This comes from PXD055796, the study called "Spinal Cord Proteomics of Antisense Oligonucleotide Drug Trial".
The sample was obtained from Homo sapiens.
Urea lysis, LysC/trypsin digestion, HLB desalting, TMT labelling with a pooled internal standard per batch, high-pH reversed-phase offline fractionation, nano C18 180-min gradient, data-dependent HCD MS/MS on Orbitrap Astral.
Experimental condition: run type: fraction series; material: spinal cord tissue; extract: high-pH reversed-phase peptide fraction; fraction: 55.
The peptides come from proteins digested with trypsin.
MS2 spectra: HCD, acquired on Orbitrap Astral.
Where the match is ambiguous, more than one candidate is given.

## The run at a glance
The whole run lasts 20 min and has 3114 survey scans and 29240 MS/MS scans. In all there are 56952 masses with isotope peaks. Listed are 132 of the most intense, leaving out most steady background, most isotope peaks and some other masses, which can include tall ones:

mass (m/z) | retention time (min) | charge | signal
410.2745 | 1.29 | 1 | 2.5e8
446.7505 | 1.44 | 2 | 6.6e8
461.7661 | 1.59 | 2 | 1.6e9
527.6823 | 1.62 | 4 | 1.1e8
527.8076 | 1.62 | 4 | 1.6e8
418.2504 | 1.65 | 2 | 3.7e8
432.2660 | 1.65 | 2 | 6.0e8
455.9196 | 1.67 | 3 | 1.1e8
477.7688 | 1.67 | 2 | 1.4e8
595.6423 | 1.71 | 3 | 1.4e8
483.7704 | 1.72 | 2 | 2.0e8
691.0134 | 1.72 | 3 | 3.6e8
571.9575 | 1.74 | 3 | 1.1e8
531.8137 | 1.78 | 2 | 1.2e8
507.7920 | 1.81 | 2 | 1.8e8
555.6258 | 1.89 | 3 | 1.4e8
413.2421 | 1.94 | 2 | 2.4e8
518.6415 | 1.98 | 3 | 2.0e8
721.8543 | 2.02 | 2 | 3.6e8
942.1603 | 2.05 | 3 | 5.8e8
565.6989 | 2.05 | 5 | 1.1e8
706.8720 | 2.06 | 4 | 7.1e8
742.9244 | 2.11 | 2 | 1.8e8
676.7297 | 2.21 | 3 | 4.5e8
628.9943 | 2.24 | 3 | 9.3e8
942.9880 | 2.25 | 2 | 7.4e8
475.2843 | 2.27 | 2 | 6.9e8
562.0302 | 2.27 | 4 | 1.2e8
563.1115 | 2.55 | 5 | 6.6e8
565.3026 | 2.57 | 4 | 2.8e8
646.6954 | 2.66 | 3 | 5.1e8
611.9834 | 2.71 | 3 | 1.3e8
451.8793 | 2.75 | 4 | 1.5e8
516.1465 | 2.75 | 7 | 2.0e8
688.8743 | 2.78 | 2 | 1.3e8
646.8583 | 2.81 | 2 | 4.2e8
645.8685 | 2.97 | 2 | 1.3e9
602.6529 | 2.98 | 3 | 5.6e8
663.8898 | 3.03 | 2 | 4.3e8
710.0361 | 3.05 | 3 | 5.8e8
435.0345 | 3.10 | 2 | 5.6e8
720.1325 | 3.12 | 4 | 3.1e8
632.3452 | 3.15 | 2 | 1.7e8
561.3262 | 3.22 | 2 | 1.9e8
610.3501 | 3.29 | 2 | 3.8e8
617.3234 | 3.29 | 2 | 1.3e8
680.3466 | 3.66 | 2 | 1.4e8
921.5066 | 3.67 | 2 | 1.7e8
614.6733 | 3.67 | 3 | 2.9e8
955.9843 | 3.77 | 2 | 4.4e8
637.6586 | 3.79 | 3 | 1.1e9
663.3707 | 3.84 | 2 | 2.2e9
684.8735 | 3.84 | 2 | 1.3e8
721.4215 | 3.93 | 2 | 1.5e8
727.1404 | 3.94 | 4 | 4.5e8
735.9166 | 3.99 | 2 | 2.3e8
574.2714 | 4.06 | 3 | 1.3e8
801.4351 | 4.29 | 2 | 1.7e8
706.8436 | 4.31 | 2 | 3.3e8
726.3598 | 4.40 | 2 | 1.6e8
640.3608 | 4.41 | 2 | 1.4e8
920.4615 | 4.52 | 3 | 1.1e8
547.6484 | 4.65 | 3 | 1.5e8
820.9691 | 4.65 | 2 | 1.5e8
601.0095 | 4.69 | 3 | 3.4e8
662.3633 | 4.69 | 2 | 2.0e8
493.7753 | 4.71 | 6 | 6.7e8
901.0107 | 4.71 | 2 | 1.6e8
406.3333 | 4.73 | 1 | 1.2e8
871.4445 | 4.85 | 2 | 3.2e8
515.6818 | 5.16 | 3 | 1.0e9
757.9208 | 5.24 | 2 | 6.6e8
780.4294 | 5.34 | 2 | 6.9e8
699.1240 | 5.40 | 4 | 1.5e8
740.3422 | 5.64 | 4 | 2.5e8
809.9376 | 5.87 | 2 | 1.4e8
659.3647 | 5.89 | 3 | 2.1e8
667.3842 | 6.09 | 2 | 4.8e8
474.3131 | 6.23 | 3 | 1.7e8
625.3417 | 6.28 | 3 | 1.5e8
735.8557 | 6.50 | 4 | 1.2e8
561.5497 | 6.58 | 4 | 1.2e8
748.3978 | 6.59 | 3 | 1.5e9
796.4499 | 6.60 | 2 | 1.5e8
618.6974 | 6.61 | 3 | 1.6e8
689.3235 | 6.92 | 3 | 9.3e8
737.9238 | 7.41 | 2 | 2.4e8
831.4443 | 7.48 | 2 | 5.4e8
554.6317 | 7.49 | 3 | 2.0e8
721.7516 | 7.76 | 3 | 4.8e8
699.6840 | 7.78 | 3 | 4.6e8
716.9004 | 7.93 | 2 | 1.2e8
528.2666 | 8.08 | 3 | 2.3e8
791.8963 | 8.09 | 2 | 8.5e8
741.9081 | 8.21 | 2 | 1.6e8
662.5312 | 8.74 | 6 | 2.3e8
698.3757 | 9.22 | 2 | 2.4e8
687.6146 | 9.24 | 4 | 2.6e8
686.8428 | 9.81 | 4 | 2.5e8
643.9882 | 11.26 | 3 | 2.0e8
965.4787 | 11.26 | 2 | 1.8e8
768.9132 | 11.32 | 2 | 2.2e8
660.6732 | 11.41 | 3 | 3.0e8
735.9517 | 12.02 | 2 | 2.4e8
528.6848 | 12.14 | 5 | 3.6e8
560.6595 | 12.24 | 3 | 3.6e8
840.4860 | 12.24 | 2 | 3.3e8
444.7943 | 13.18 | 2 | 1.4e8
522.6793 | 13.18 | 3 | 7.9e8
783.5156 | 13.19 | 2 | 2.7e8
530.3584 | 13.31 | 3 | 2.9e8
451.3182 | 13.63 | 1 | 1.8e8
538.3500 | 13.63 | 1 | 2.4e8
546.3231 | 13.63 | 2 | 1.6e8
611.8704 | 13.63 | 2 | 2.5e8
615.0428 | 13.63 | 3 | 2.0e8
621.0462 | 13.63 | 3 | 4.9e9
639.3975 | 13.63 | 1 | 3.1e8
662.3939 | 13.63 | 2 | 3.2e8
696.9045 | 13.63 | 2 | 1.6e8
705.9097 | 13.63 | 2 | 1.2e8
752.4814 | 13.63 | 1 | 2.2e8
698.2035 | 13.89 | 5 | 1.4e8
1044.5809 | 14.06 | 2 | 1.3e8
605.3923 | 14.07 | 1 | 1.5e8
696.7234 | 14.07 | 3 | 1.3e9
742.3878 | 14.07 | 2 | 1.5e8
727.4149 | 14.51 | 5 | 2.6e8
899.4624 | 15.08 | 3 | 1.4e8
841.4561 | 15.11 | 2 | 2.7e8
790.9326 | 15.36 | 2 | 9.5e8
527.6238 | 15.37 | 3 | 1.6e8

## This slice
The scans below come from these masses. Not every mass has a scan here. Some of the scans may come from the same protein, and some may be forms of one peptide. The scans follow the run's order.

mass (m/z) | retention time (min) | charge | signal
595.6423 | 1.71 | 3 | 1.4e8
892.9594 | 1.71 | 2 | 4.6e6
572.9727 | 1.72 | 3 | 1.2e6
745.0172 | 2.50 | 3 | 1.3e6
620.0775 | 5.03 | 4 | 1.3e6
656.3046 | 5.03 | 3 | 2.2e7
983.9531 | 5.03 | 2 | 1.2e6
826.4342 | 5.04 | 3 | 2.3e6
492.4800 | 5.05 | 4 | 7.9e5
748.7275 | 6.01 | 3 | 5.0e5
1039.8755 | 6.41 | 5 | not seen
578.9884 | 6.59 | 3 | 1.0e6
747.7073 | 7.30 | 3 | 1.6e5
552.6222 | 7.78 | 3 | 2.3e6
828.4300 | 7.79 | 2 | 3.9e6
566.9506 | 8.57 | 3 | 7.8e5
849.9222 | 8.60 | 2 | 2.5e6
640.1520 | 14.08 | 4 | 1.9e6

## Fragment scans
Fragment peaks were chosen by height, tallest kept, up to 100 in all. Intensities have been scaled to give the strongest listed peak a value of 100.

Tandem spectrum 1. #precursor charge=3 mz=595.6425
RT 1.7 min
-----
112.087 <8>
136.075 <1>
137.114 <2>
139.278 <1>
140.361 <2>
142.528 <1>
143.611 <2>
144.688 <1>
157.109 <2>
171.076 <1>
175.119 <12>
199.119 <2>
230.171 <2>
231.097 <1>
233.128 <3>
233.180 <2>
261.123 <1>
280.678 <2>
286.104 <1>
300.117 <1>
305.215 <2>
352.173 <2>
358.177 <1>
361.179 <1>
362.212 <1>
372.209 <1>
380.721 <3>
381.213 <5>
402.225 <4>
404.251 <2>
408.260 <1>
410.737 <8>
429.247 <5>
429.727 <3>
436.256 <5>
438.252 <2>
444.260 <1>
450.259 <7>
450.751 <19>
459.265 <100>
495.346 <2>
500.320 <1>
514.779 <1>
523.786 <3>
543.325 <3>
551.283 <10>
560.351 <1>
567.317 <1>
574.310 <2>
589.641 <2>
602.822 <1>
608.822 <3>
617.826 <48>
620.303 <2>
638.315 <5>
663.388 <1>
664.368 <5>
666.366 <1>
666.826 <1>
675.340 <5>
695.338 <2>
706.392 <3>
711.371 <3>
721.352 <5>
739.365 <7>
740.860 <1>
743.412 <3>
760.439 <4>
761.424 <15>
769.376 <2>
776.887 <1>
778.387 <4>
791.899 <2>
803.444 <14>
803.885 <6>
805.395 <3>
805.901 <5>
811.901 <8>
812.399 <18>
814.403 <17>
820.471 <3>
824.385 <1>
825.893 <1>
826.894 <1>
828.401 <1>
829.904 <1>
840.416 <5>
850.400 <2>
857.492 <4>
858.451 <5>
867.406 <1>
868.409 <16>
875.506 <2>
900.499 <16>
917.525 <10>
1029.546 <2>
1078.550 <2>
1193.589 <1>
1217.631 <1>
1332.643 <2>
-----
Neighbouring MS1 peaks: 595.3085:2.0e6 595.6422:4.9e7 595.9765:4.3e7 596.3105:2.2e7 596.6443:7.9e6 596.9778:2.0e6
Identified fragments:
  175.119 y1 +R
  803.444 y6
  402.225 y6²⁺
  900.499 y7 +P
  450.751 y7²⁺
  436.256 b1 +[TMTpro]-M
  638.315 b3 +SD
  739.365 b4 +T
  157.109 y1-H2O
  620.303 b3-H2O
  721.352 b4-H2O
  408.260 a1
  711.371 a4
  112.087 imm R-NH3
  305.215 whole tag
Suggested sequence: [TMTpro]-MSDTGSPGMQRRR at M+2
Assignment confidence: very likely

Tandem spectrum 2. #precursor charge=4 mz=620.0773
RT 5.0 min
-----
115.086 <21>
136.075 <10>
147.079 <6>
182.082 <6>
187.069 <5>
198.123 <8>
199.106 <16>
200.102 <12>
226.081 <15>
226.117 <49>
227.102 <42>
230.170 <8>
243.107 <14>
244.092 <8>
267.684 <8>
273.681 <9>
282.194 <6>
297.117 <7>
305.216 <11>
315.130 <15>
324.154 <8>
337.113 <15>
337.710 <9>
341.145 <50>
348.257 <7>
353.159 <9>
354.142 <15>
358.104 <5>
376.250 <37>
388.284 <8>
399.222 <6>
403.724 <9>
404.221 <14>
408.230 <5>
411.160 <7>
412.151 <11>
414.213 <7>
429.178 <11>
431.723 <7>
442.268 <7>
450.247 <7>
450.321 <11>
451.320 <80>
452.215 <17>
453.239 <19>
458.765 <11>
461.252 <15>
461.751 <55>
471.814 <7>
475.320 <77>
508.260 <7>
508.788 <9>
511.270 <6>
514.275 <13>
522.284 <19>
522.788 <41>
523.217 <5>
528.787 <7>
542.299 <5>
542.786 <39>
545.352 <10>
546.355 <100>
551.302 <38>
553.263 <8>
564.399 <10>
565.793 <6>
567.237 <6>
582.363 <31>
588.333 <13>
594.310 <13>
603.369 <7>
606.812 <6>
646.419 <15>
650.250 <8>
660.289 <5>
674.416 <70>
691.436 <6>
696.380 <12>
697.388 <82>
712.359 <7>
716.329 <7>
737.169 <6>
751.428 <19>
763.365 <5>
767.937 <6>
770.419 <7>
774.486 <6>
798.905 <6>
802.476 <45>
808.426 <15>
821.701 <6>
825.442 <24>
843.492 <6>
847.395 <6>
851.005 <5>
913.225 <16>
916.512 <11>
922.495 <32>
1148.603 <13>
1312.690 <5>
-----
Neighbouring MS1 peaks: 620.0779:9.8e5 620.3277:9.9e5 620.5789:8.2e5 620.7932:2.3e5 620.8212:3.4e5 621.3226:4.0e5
Identified fragments:
  451.320 y1 +K[TMTpro]
  582.363 y2 +M
  697.388 y3 +D
  825.442 y4 +Q
  922.495 y5 +P
  461.751 y5²⁺
  1148.603 y7 +PE
  376.250 b1 +[TMTpro]-A
  475.320 b2 +V
  546.355 b3 +A
  674.416 b4 +Q
  802.476 b5 +Q
  916.512 b6 +N
  808.426 y4-NH3
  404.221 y4-H2O²⁺
  453.239 y5-NH3²⁺
  565.793 y7-H2O²⁺
  1312.690 b10-NH3
  348.257 a1
  646.419 a4
  187.069 int(GE)
  198.123 int(PQ-CO)
  199.106 int(PE-CO)
  200.102 int(AQ)
  226.117 int(PQ)
  227.102 int(PE)
  243.107 int(QN)
  244.092 int(QD)
  297.117 int(QGE-H2O)
  315.130 int(QGE)
  324.154 int(PEP)
  341.145 int(PQD)
  452.215 int(PEPQ)
  567.237 int(PEPQD)
  305.216 whole tag
Suggested sequence: [TMTpro]-AVAQQNQGEVPEPQDMK[TMTpro]
Assignment confidence: near certain

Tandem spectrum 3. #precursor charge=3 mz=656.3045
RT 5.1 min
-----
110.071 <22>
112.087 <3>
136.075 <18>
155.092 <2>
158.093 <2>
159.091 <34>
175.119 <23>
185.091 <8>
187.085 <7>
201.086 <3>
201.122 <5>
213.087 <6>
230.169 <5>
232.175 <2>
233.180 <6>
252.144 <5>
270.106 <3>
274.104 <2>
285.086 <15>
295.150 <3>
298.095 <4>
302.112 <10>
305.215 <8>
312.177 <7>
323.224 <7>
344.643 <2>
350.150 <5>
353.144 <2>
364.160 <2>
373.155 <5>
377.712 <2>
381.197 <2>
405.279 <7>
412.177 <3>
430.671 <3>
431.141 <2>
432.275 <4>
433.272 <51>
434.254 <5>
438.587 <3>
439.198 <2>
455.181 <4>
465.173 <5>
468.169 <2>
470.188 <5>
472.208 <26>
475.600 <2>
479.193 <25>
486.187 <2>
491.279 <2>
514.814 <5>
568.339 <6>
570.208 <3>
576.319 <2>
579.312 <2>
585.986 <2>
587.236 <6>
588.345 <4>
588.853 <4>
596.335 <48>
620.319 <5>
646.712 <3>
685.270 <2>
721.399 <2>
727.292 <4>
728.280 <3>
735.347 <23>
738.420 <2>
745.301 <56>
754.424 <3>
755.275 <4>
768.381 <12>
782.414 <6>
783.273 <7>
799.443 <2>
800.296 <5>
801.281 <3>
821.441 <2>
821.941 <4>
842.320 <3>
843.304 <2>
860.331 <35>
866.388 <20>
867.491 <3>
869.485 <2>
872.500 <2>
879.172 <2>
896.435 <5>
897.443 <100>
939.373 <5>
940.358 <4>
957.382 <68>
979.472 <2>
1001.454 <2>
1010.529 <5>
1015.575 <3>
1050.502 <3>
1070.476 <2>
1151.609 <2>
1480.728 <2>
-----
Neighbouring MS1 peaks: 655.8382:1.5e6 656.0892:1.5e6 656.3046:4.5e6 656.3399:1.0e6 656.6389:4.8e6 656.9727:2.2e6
Identified fragments:
  175.119 y1 +R
  312.177 y2 +H
  472.208 y3 +C[Carbamidomethyl]
  587.236 y4 +D
  344.643 y5²⁺ +T
  745.301 y6 +G
  373.155 y6²⁺
  860.331 y7 +D
  430.671 y7²⁺
  957.382 y8 +P
  479.193 y8²⁺
  1070.476 y9 +I
  433.272 b1 +[TMTpro]-Q
  596.335 b2 +Y
  782.414 b3 +W
  897.443 b4 +D
  1010.529 b5 +I
  158.093 y1-NH3
  295.150 y2-NH3
  455.181 y3-NH3
  570.208 y4-NH3
  727.292 y6-H2O
  728.280 y6-NH3
  842.320 y7-H2O
  843.304 y7-NH3
  939.373 y8-H2O
  940.358 y8-NH3
  470.188 y8-H2O²⁺
  579.312 b2-NH3
  405.279 a1
  568.339 a2
  754.424 a3
  185.091 int(PD-CO)
  213.087 int(PD)
  270.106 int(PDG)
  274.104 int(DGT)
  298.095 int(C[Carbamidomethyl]H)
  302.112 int(WD)
  350.150 int(YW)
  465.173 int(YWD)
  110.071 imm H
  112.087 imm R-NH3
  136.075 imm Y
  159.091 imm W
  305.215 whole tag
Suggested sequence: [TMTpro]-QYWDIPDGTDC[Carbamidomethyl]HR
Assignment confidence: near certain

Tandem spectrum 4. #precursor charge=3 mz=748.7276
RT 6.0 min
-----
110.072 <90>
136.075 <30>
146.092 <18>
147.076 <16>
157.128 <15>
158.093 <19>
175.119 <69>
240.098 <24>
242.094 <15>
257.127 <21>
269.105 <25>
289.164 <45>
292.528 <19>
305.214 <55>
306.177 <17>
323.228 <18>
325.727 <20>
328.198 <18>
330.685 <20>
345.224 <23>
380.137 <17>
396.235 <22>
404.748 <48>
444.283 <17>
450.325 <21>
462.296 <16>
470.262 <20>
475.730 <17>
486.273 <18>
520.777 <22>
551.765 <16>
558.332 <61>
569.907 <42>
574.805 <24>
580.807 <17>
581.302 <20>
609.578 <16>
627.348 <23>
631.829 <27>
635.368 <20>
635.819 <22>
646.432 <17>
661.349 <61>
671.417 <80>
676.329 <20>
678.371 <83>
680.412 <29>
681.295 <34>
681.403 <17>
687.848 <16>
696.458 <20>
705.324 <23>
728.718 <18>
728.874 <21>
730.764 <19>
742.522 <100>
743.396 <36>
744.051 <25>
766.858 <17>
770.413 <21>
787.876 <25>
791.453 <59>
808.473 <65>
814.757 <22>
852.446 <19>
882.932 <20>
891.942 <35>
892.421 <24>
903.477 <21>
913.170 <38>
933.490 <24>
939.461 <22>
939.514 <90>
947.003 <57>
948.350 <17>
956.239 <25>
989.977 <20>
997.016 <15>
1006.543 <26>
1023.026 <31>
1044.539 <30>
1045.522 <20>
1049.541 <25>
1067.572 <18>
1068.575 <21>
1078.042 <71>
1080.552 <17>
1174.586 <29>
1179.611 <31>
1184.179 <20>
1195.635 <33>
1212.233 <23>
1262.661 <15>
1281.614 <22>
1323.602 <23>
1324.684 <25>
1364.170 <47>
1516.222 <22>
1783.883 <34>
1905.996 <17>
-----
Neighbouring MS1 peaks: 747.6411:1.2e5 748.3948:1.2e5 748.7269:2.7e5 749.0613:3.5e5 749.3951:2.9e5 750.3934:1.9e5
Identified fragments:
  175.119 y1 +R
  345.224 y3 +GL
  558.332 y5 +NV
  671.417 y6 +L
  808.473 y7 +H
  404.748 y7²⁺
  939.514 y8 +M
  470.262 y8²⁺
  1067.572 y9 +Q
  1195.635 y10 +Q
  1324.684 y11 +E
  891.942 y15²⁺
  462.296 b1 +[TMTpro]-R[Deamidated]
  678.371 b3 +SE
  791.453 b4 +L
  396.235 b4²⁺
  1049.541 b6 +EE
  158.093 y1-NH3
  328.198 y3-NH3
  882.932 y15-H2O²⁺
  661.349 b3-NH3
  330.685 b3-H2O²⁺
  903.477 b5-NH3
  892.421 b12-NH3²⁺
  110.072 imm H
  305.214 whole tag
  1068.575 y9+i
Suggested sequence: [TMTpro]-R[Deamidated]SELEEQQMHLNVGLR
Assignment confidence: very likely

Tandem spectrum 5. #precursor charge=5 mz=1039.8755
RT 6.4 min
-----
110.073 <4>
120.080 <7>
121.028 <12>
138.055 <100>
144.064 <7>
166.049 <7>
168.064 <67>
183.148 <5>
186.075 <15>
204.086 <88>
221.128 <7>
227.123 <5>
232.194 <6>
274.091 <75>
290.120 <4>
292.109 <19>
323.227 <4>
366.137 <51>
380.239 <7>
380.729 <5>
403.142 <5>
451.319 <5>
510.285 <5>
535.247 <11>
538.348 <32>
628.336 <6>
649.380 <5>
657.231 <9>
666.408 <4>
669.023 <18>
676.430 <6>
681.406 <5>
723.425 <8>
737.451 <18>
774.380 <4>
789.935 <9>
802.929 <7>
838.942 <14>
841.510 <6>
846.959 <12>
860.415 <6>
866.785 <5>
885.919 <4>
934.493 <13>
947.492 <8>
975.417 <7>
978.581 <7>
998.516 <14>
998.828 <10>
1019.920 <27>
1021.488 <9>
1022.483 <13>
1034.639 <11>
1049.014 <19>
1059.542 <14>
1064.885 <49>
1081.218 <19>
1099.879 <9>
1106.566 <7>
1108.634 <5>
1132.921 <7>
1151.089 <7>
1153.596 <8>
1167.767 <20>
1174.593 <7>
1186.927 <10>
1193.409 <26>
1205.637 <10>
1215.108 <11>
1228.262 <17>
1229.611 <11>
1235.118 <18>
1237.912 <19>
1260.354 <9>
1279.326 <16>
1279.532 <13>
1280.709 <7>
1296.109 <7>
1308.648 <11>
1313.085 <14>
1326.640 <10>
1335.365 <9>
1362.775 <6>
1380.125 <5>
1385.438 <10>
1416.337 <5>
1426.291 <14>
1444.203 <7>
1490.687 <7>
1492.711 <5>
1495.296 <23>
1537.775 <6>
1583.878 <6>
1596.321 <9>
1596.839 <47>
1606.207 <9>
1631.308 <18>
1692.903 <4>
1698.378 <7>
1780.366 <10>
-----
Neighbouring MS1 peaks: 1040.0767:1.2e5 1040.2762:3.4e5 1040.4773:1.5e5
Identified fragments:
  451.319 y1 +K[TMTpro]
  538.348 y2 +S
  666.408 y3 +Q
  737.451 y4 +A
  978.581 y6 +LQ
  789.935 y12²⁺
  1692.903 y14 +GG
  846.959 y14²⁺
  649.380 y3-NH3
  1153.596 b20-H2O²⁺
  138.055 ox HexNAc fragment
  144.064 ox HexNAc fragment
  168.064 ox HexNAc-2H2O
  186.075 ox HexNAc-H2O
  204.086 ox HexNAc
  274.091 ox NeuAc-H2O
  366.137 ox HexHexNAc
  657.231 ox HexHexNAcNeuAc
  1064.885 Y1³⁺
  1495.296 Y0²⁺
  1596.839 Y1²⁺
  1698.378 Y2²⁺
  110.073 imm H
Suggested sequence: [TMTpro]-NNATVHEQVGGPSLTSDLQAQSK[TMTpro], glycosylated (about 2206 Da of glycan, composition uncertain)
Assignment confidence: very likely

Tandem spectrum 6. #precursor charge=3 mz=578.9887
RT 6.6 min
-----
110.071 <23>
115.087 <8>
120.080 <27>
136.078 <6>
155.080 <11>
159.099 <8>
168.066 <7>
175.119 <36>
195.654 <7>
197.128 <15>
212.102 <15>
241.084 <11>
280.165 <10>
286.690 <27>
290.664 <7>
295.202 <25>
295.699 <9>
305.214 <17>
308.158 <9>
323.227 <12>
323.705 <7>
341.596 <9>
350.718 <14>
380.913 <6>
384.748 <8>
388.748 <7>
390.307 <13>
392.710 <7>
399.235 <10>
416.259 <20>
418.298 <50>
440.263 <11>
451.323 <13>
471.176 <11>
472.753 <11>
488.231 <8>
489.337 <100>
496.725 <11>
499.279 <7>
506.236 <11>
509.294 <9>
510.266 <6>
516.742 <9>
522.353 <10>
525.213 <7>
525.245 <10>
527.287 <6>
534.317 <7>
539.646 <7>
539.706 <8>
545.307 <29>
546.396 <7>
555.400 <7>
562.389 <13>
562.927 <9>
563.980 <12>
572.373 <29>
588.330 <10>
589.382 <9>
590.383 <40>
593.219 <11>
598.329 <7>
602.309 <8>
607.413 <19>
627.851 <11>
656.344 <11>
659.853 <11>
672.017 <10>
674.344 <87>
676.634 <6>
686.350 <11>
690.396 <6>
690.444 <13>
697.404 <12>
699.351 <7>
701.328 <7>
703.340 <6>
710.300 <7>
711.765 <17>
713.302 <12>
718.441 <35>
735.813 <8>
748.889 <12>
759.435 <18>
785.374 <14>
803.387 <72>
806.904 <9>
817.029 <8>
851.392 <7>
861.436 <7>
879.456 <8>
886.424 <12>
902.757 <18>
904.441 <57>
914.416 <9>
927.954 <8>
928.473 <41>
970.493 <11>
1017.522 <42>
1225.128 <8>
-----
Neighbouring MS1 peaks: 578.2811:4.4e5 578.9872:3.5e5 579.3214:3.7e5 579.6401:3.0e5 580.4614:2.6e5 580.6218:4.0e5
Identified fragments:
  175.119 y1 +R
  416.259 y3 +QI
  545.307 y4 +E
  674.344 y5 +E
  803.387 y6 +E
  904.441 y7 +T
  1017.522 y8 +L
  418.298 b1 +[TMTpro]-L
  489.337 b2 +A
  590.383 b3 +T
  718.441 b4 +Q
  399.235 y3-NH3
  527.287 y4-H2O
  656.344 y5-H2O
  785.374 y6-H2O
  886.424 y7-H2O
  572.373 b3-H2O
  390.307 a1
  562.389 a3
  690.444 a4
  305.214 whole tag
Suggested sequence: [TMTpro]-LATQLTEEEQIR
Assignment confidence: near certain

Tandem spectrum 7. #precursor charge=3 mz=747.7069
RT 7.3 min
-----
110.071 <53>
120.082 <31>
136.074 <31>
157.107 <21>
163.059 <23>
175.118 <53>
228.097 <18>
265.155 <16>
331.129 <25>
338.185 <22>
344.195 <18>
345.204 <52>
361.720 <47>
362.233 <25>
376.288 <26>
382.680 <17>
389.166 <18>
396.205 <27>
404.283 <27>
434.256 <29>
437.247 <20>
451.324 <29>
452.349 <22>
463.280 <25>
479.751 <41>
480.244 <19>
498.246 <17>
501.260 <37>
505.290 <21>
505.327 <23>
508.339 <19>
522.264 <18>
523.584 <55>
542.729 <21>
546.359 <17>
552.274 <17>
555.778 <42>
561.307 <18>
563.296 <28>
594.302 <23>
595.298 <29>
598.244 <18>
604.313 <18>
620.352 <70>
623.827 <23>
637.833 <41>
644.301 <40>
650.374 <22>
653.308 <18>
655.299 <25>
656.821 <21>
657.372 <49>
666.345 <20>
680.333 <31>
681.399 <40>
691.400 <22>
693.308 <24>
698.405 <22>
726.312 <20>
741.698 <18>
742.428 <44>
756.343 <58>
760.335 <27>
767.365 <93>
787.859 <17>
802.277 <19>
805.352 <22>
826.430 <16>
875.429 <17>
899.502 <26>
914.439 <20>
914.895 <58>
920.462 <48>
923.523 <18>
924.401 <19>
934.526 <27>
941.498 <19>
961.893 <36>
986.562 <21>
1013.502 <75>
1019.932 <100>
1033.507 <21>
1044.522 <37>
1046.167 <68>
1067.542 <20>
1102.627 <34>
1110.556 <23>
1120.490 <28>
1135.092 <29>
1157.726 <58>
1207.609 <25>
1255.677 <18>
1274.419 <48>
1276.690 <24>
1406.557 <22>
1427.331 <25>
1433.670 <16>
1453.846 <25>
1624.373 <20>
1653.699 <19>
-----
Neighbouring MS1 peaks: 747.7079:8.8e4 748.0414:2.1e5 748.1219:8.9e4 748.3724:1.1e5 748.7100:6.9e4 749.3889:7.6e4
Identified fragments:
  175.118 y1 +R
  338.185 y2 +Y
  437.247 y3 +V
  552.274 y4 +D
  680.333 y5 +Q
  767.365 y6 +S
  914.439 y7 +F
  1013.502 y8 +V
  1110.556 y9 +P
  555.778 y9²⁺
  1207.609 y10 +P
  604.313 y10²⁺
  404.283 b1 +[TMTpro]-V
  505.327 b2 +T
  620.352 b3 +D
  691.400 b4 +A
  920.462 b6 +ND
  157.107 y1-H2O
  498.246 y8-H2O²⁺
  595.298 y10-H2O²⁺
  376.288 a1
  741.698 precursor-H2O³⁺
  344.195 int(PVF)
  120.082 imm F
  136.074 imm Y
Suggested sequence: [TMTpro]-VTDANDNPPVFSQDVYR
Assignment confidence: near certain

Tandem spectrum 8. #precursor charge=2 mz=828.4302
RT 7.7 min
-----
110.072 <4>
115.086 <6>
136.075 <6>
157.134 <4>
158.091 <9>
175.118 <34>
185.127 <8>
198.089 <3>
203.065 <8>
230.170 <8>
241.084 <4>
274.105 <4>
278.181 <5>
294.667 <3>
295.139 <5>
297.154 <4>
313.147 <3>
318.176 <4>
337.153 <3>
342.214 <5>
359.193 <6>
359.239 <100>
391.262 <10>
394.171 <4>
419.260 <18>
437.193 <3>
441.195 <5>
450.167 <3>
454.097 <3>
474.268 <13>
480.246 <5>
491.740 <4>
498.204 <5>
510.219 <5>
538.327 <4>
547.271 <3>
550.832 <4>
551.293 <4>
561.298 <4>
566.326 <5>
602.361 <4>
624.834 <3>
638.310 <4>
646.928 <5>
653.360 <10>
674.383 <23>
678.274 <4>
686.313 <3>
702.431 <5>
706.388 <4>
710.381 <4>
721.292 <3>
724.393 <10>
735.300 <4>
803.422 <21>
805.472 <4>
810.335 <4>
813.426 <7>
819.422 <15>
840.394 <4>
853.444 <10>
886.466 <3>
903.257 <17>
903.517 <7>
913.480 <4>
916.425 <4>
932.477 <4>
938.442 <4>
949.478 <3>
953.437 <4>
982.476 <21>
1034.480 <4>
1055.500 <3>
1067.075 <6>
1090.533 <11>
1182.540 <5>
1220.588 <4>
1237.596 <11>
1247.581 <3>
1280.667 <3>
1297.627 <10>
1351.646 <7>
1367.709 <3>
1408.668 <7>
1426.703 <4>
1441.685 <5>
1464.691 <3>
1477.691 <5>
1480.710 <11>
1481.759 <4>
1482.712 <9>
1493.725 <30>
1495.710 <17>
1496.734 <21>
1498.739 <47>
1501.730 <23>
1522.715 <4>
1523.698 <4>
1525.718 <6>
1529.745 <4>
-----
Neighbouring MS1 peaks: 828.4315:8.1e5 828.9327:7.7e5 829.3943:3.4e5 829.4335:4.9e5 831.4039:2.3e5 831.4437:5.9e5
Identified fragments:
  175.118 y1 +R
  359.239 y3 +AI
  474.268 y4 +D
  561.298 y5 +S
  674.383 y6 +I
  803.422 y7 +E
  932.477 y8 +E
  1090.533 y10 +SA
  1237.596 y11 +F
  419.260 b1 +[TMTpro]-N
  566.326 b2 +F
  653.360 b3 +S
  724.393 b4 +A
  853.444 b5 +E
  982.476 b6 +E
  1297.627 b9 +ISD
  1481.759 b11 +AI
  158.091 y1-NH3
  342.214 y3-NH3
  1220.588 y11-NH3
  706.388 b4-H2O
  1351.646 b10-NH3
  1464.691 b11-NH3
  391.262 a1
  538.327 a2
  819.422 precursor-H2O²⁺
  157.134 int(AI-CO)
  185.127 int(AI)
  203.065 int(SD)
  274.105 int(SDA)
Suggested sequence: [TMTpro]-NFSAEEISDAIR
Assignment confidence: near certain

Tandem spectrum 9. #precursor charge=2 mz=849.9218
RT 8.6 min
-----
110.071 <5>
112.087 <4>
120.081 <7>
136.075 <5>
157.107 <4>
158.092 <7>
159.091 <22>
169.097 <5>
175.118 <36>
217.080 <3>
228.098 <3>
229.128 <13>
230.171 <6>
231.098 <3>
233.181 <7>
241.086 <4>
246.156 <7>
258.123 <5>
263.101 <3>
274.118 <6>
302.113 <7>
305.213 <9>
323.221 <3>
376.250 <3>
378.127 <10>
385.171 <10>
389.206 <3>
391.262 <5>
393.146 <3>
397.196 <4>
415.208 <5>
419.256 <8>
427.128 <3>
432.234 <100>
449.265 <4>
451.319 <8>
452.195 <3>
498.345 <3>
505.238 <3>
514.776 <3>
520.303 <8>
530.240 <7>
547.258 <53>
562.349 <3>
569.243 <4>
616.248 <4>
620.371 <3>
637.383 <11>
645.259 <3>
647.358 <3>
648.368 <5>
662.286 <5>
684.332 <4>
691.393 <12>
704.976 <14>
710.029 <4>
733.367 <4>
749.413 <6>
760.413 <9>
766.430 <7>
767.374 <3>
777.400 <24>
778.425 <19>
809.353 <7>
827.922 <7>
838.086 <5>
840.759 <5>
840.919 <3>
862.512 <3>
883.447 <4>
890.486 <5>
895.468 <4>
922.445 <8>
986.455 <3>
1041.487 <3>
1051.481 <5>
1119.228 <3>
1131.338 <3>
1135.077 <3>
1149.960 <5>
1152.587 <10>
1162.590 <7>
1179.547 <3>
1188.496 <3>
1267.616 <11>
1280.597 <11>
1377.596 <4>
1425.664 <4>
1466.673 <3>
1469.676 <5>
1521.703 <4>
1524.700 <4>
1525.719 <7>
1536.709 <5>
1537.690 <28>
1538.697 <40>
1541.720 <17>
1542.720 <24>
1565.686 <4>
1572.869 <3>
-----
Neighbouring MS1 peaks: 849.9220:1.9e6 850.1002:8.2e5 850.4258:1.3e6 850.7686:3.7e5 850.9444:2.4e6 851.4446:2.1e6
Identified fragments:
  175.118 y1 +R
  246.156 y2 +A
  432.234 y3 +W
  547.258 y4 +D
  662.286 y5 +D
  809.353 y6 +F
  922.445 y7 +I
  1051.481 y8 +E
  1179.547 y9 +Q
  1280.597 y10 +T
  419.256 b1 +[TMTpro]-N
  520.303 b2 +T
  648.368 b3 +Q
  777.400 b4 +E
  890.486 b5 +I
  1152.587 b7 +FD
  1267.616 b8 +D
  1524.700 b10 +WA
  157.107 y1-H2O
  158.092 y1-NH3
  229.128 y2-NH3
  415.208 y3-NH3
  530.240 y4-NH3
  645.259 y5-NH3
  391.262 a1
  620.371 a3
  749.413 a4
  840.919 precursor-H2O²⁺
  258.123 int(WA)
  263.101 int(FD)
  274.118 int(DW-CO)
  302.113 int(DW)
  378.127 int(FDD)
  112.087 imm R-NH3
  120.081 imm F
  159.091 imm W
  305.213 whole tag
Suggested sequence: [TMTpro]-NTQEIFDDWAR
Assignment confidence: near certain

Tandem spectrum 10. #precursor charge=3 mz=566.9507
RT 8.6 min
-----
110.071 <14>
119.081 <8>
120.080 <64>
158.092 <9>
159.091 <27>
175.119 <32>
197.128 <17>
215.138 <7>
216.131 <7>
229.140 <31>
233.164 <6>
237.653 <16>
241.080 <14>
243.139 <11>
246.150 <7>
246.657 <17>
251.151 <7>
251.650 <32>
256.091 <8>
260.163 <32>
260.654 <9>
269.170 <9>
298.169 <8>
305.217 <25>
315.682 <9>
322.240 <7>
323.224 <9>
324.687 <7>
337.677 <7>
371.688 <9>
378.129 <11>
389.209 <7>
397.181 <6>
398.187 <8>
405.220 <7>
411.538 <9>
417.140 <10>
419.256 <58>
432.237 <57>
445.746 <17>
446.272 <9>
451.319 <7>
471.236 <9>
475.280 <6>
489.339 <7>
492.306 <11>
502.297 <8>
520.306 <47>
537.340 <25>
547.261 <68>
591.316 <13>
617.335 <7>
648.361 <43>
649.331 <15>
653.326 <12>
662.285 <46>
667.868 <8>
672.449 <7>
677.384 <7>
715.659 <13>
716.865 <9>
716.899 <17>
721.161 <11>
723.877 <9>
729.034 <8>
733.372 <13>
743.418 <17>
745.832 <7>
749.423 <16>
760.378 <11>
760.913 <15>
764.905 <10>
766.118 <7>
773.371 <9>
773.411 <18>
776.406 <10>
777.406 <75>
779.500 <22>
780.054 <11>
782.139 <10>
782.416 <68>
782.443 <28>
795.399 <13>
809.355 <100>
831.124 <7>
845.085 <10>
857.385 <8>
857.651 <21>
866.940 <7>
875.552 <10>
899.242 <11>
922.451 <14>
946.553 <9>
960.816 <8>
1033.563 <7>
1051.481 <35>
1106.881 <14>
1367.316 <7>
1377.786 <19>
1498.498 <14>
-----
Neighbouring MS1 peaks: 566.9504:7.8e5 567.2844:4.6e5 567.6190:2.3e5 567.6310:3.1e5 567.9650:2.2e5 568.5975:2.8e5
The same neutral mass as scan 9, at another charge and at about the same time. The peaks in common include scan 9's b4, y1, y3, y4, y5, y6, y7 and y8.
Identified fragments:
  175.119 y1 +R
  432.237 y3 +WA
  547.261 y4 +D
  662.285 y5 +D
  809.355 y6 +F
  922.451 y7 +I
  1051.481 y8 +E
  419.256 b1 +[TMTpro]-N
  520.306 b2 +T
  648.361 b3 +Q
  777.406 b4 +E
  158.092 y1-NH3
  502.297 b2-H2O
  760.378 b4-NH3
  492.306 a2
  378.129 int(FDD)
  417.140 int(DDW)
  120.080 imm F
  159.091 imm W
Suggested sequence: [TMTpro]-NTQEIFDDWAR
Assignment confidence: near certain

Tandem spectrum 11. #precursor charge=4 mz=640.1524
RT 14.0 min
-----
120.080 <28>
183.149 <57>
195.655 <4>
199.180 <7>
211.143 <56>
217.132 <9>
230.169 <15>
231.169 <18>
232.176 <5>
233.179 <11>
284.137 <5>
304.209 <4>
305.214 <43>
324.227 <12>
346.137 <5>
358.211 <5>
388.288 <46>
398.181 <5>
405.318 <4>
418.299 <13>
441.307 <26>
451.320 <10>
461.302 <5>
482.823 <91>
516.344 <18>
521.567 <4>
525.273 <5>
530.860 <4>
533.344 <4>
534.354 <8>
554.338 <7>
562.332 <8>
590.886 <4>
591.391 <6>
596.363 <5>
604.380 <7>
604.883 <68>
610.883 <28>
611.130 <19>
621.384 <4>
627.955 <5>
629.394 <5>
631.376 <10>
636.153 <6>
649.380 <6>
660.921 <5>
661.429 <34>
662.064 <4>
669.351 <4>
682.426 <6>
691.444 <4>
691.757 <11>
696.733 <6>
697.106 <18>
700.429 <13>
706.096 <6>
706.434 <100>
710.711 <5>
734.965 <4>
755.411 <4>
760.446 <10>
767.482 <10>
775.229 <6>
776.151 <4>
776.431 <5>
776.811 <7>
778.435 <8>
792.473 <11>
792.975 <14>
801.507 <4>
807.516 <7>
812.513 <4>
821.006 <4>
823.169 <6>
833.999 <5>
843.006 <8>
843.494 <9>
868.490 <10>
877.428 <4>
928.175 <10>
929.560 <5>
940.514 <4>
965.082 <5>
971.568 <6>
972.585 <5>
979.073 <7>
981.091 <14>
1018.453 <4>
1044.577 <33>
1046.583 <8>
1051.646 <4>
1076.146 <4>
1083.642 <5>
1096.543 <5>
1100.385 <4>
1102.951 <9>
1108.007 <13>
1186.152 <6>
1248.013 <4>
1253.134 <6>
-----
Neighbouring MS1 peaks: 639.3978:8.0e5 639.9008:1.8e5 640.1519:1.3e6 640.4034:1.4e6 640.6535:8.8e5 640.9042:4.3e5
Identified fragments:
  231.169 y2 +IV
  441.307 y4 +PL
  418.299 b1 +[TMTpro]-L
  482.823 b3²⁺ +NK[TMTpro]
  604.883 b5²⁺ +PF
  661.429 b6²⁺ +L
  734.965 b7²⁺ +F
  792.473 b8²⁺ +D
  843.006 b9²⁺ +T
  706.434 b10³⁺ +K[TMTpro]
  596.363 b5-NH3²⁺
  833.999 b9-H2O²⁺
  324.227 int(PLI)
  358.211 int(PFL)
  631.376 int(DTK[TMTpro]-H2O)
  649.380 int(DTK[TMTpro])
  120.080 imm F
  305.214 whole tag
  792.975 b8²⁺+i
Suggested sequence: [TMTpro]-LNK[TMTpro]PFLFDTK[TMTpro]PLIV
Assignment confidence: near certain

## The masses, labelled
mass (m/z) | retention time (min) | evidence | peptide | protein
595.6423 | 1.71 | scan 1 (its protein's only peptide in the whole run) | [TMTpro]-MSDTGSPGMQRRR at M+2 | KIF1B (rests on one peptide)
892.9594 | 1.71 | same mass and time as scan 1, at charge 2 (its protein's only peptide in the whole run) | [TMTpro]-MSDTGSPGMQRRR at M+2 | KIF1B (rests on one peptide)
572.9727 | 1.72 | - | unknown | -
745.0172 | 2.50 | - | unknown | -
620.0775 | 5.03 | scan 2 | [TMTpro]-AVAQQNQGEVPEPQDMK[TMTpro] | DYNC1H1
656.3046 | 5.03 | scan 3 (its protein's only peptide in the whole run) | [TMTpro]-QYWDIPDGTDC[Carbamidomethyl]HR | NDUFA11 (rests on one peptide)
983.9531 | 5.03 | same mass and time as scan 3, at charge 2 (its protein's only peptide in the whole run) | [TMTpro]-QYWDIPDGTDC[Carbamidomethyl]HR | NDUFA11 (rests on one peptide)
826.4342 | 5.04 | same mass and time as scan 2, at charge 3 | [TMTpro]-AVAQQNQGEVPEPQDMK[TMTpro] | DYNC1H1
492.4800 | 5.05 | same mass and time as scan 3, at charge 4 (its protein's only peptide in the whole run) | [TMTpro]-QYWDIPDGTDC[Carbamidomethyl]HR | NDUFA11 (rests on one peptide)
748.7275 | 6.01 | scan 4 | [TMTpro]-R[Deamidated]SELEEQQMHLNVGLR | DYNC1H1
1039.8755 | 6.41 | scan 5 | [TMTpro]-NNATVHEQVGGPSLTSDLQAQSK[TMTpro] carrying about 2206 Da of N-glycan of unsettled composition | VTN
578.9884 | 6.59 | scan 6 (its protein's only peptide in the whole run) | [TMTpro]-LATQLTEEEQIR | RNF11 (rests on one peptide)
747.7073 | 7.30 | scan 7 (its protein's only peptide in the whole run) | [TMTpro]-VTDANDNPPVFSQDVYR | PCDHGB2 (rests on one peptide)
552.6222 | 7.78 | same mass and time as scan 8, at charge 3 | [TMTpro]-NFSAEEISDAIR | DYNC1H1
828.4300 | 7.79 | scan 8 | [TMTpro]-NFSAEEISDAIR | DYNC1H1
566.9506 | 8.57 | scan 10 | [TMTpro]-NTQEIFDDWAR | DYNC1H1
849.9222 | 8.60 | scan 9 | [TMTpro]-NTQEIFDDWAR | DYNC1H1
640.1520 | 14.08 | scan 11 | [TMTpro]-LNK[TMTpro]PFLFDTK[TMTpro]PLIV | CANX

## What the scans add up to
- Scans 2, 4, 8, 9 and 10: 4 peptides of Cytoplasmic dynein 1 heavy chain 1 (DYNC1H1, Q14204). These scans cover residues 490-506, 694-704, 3191-3206 and 3353-3364 of its 4646 residues.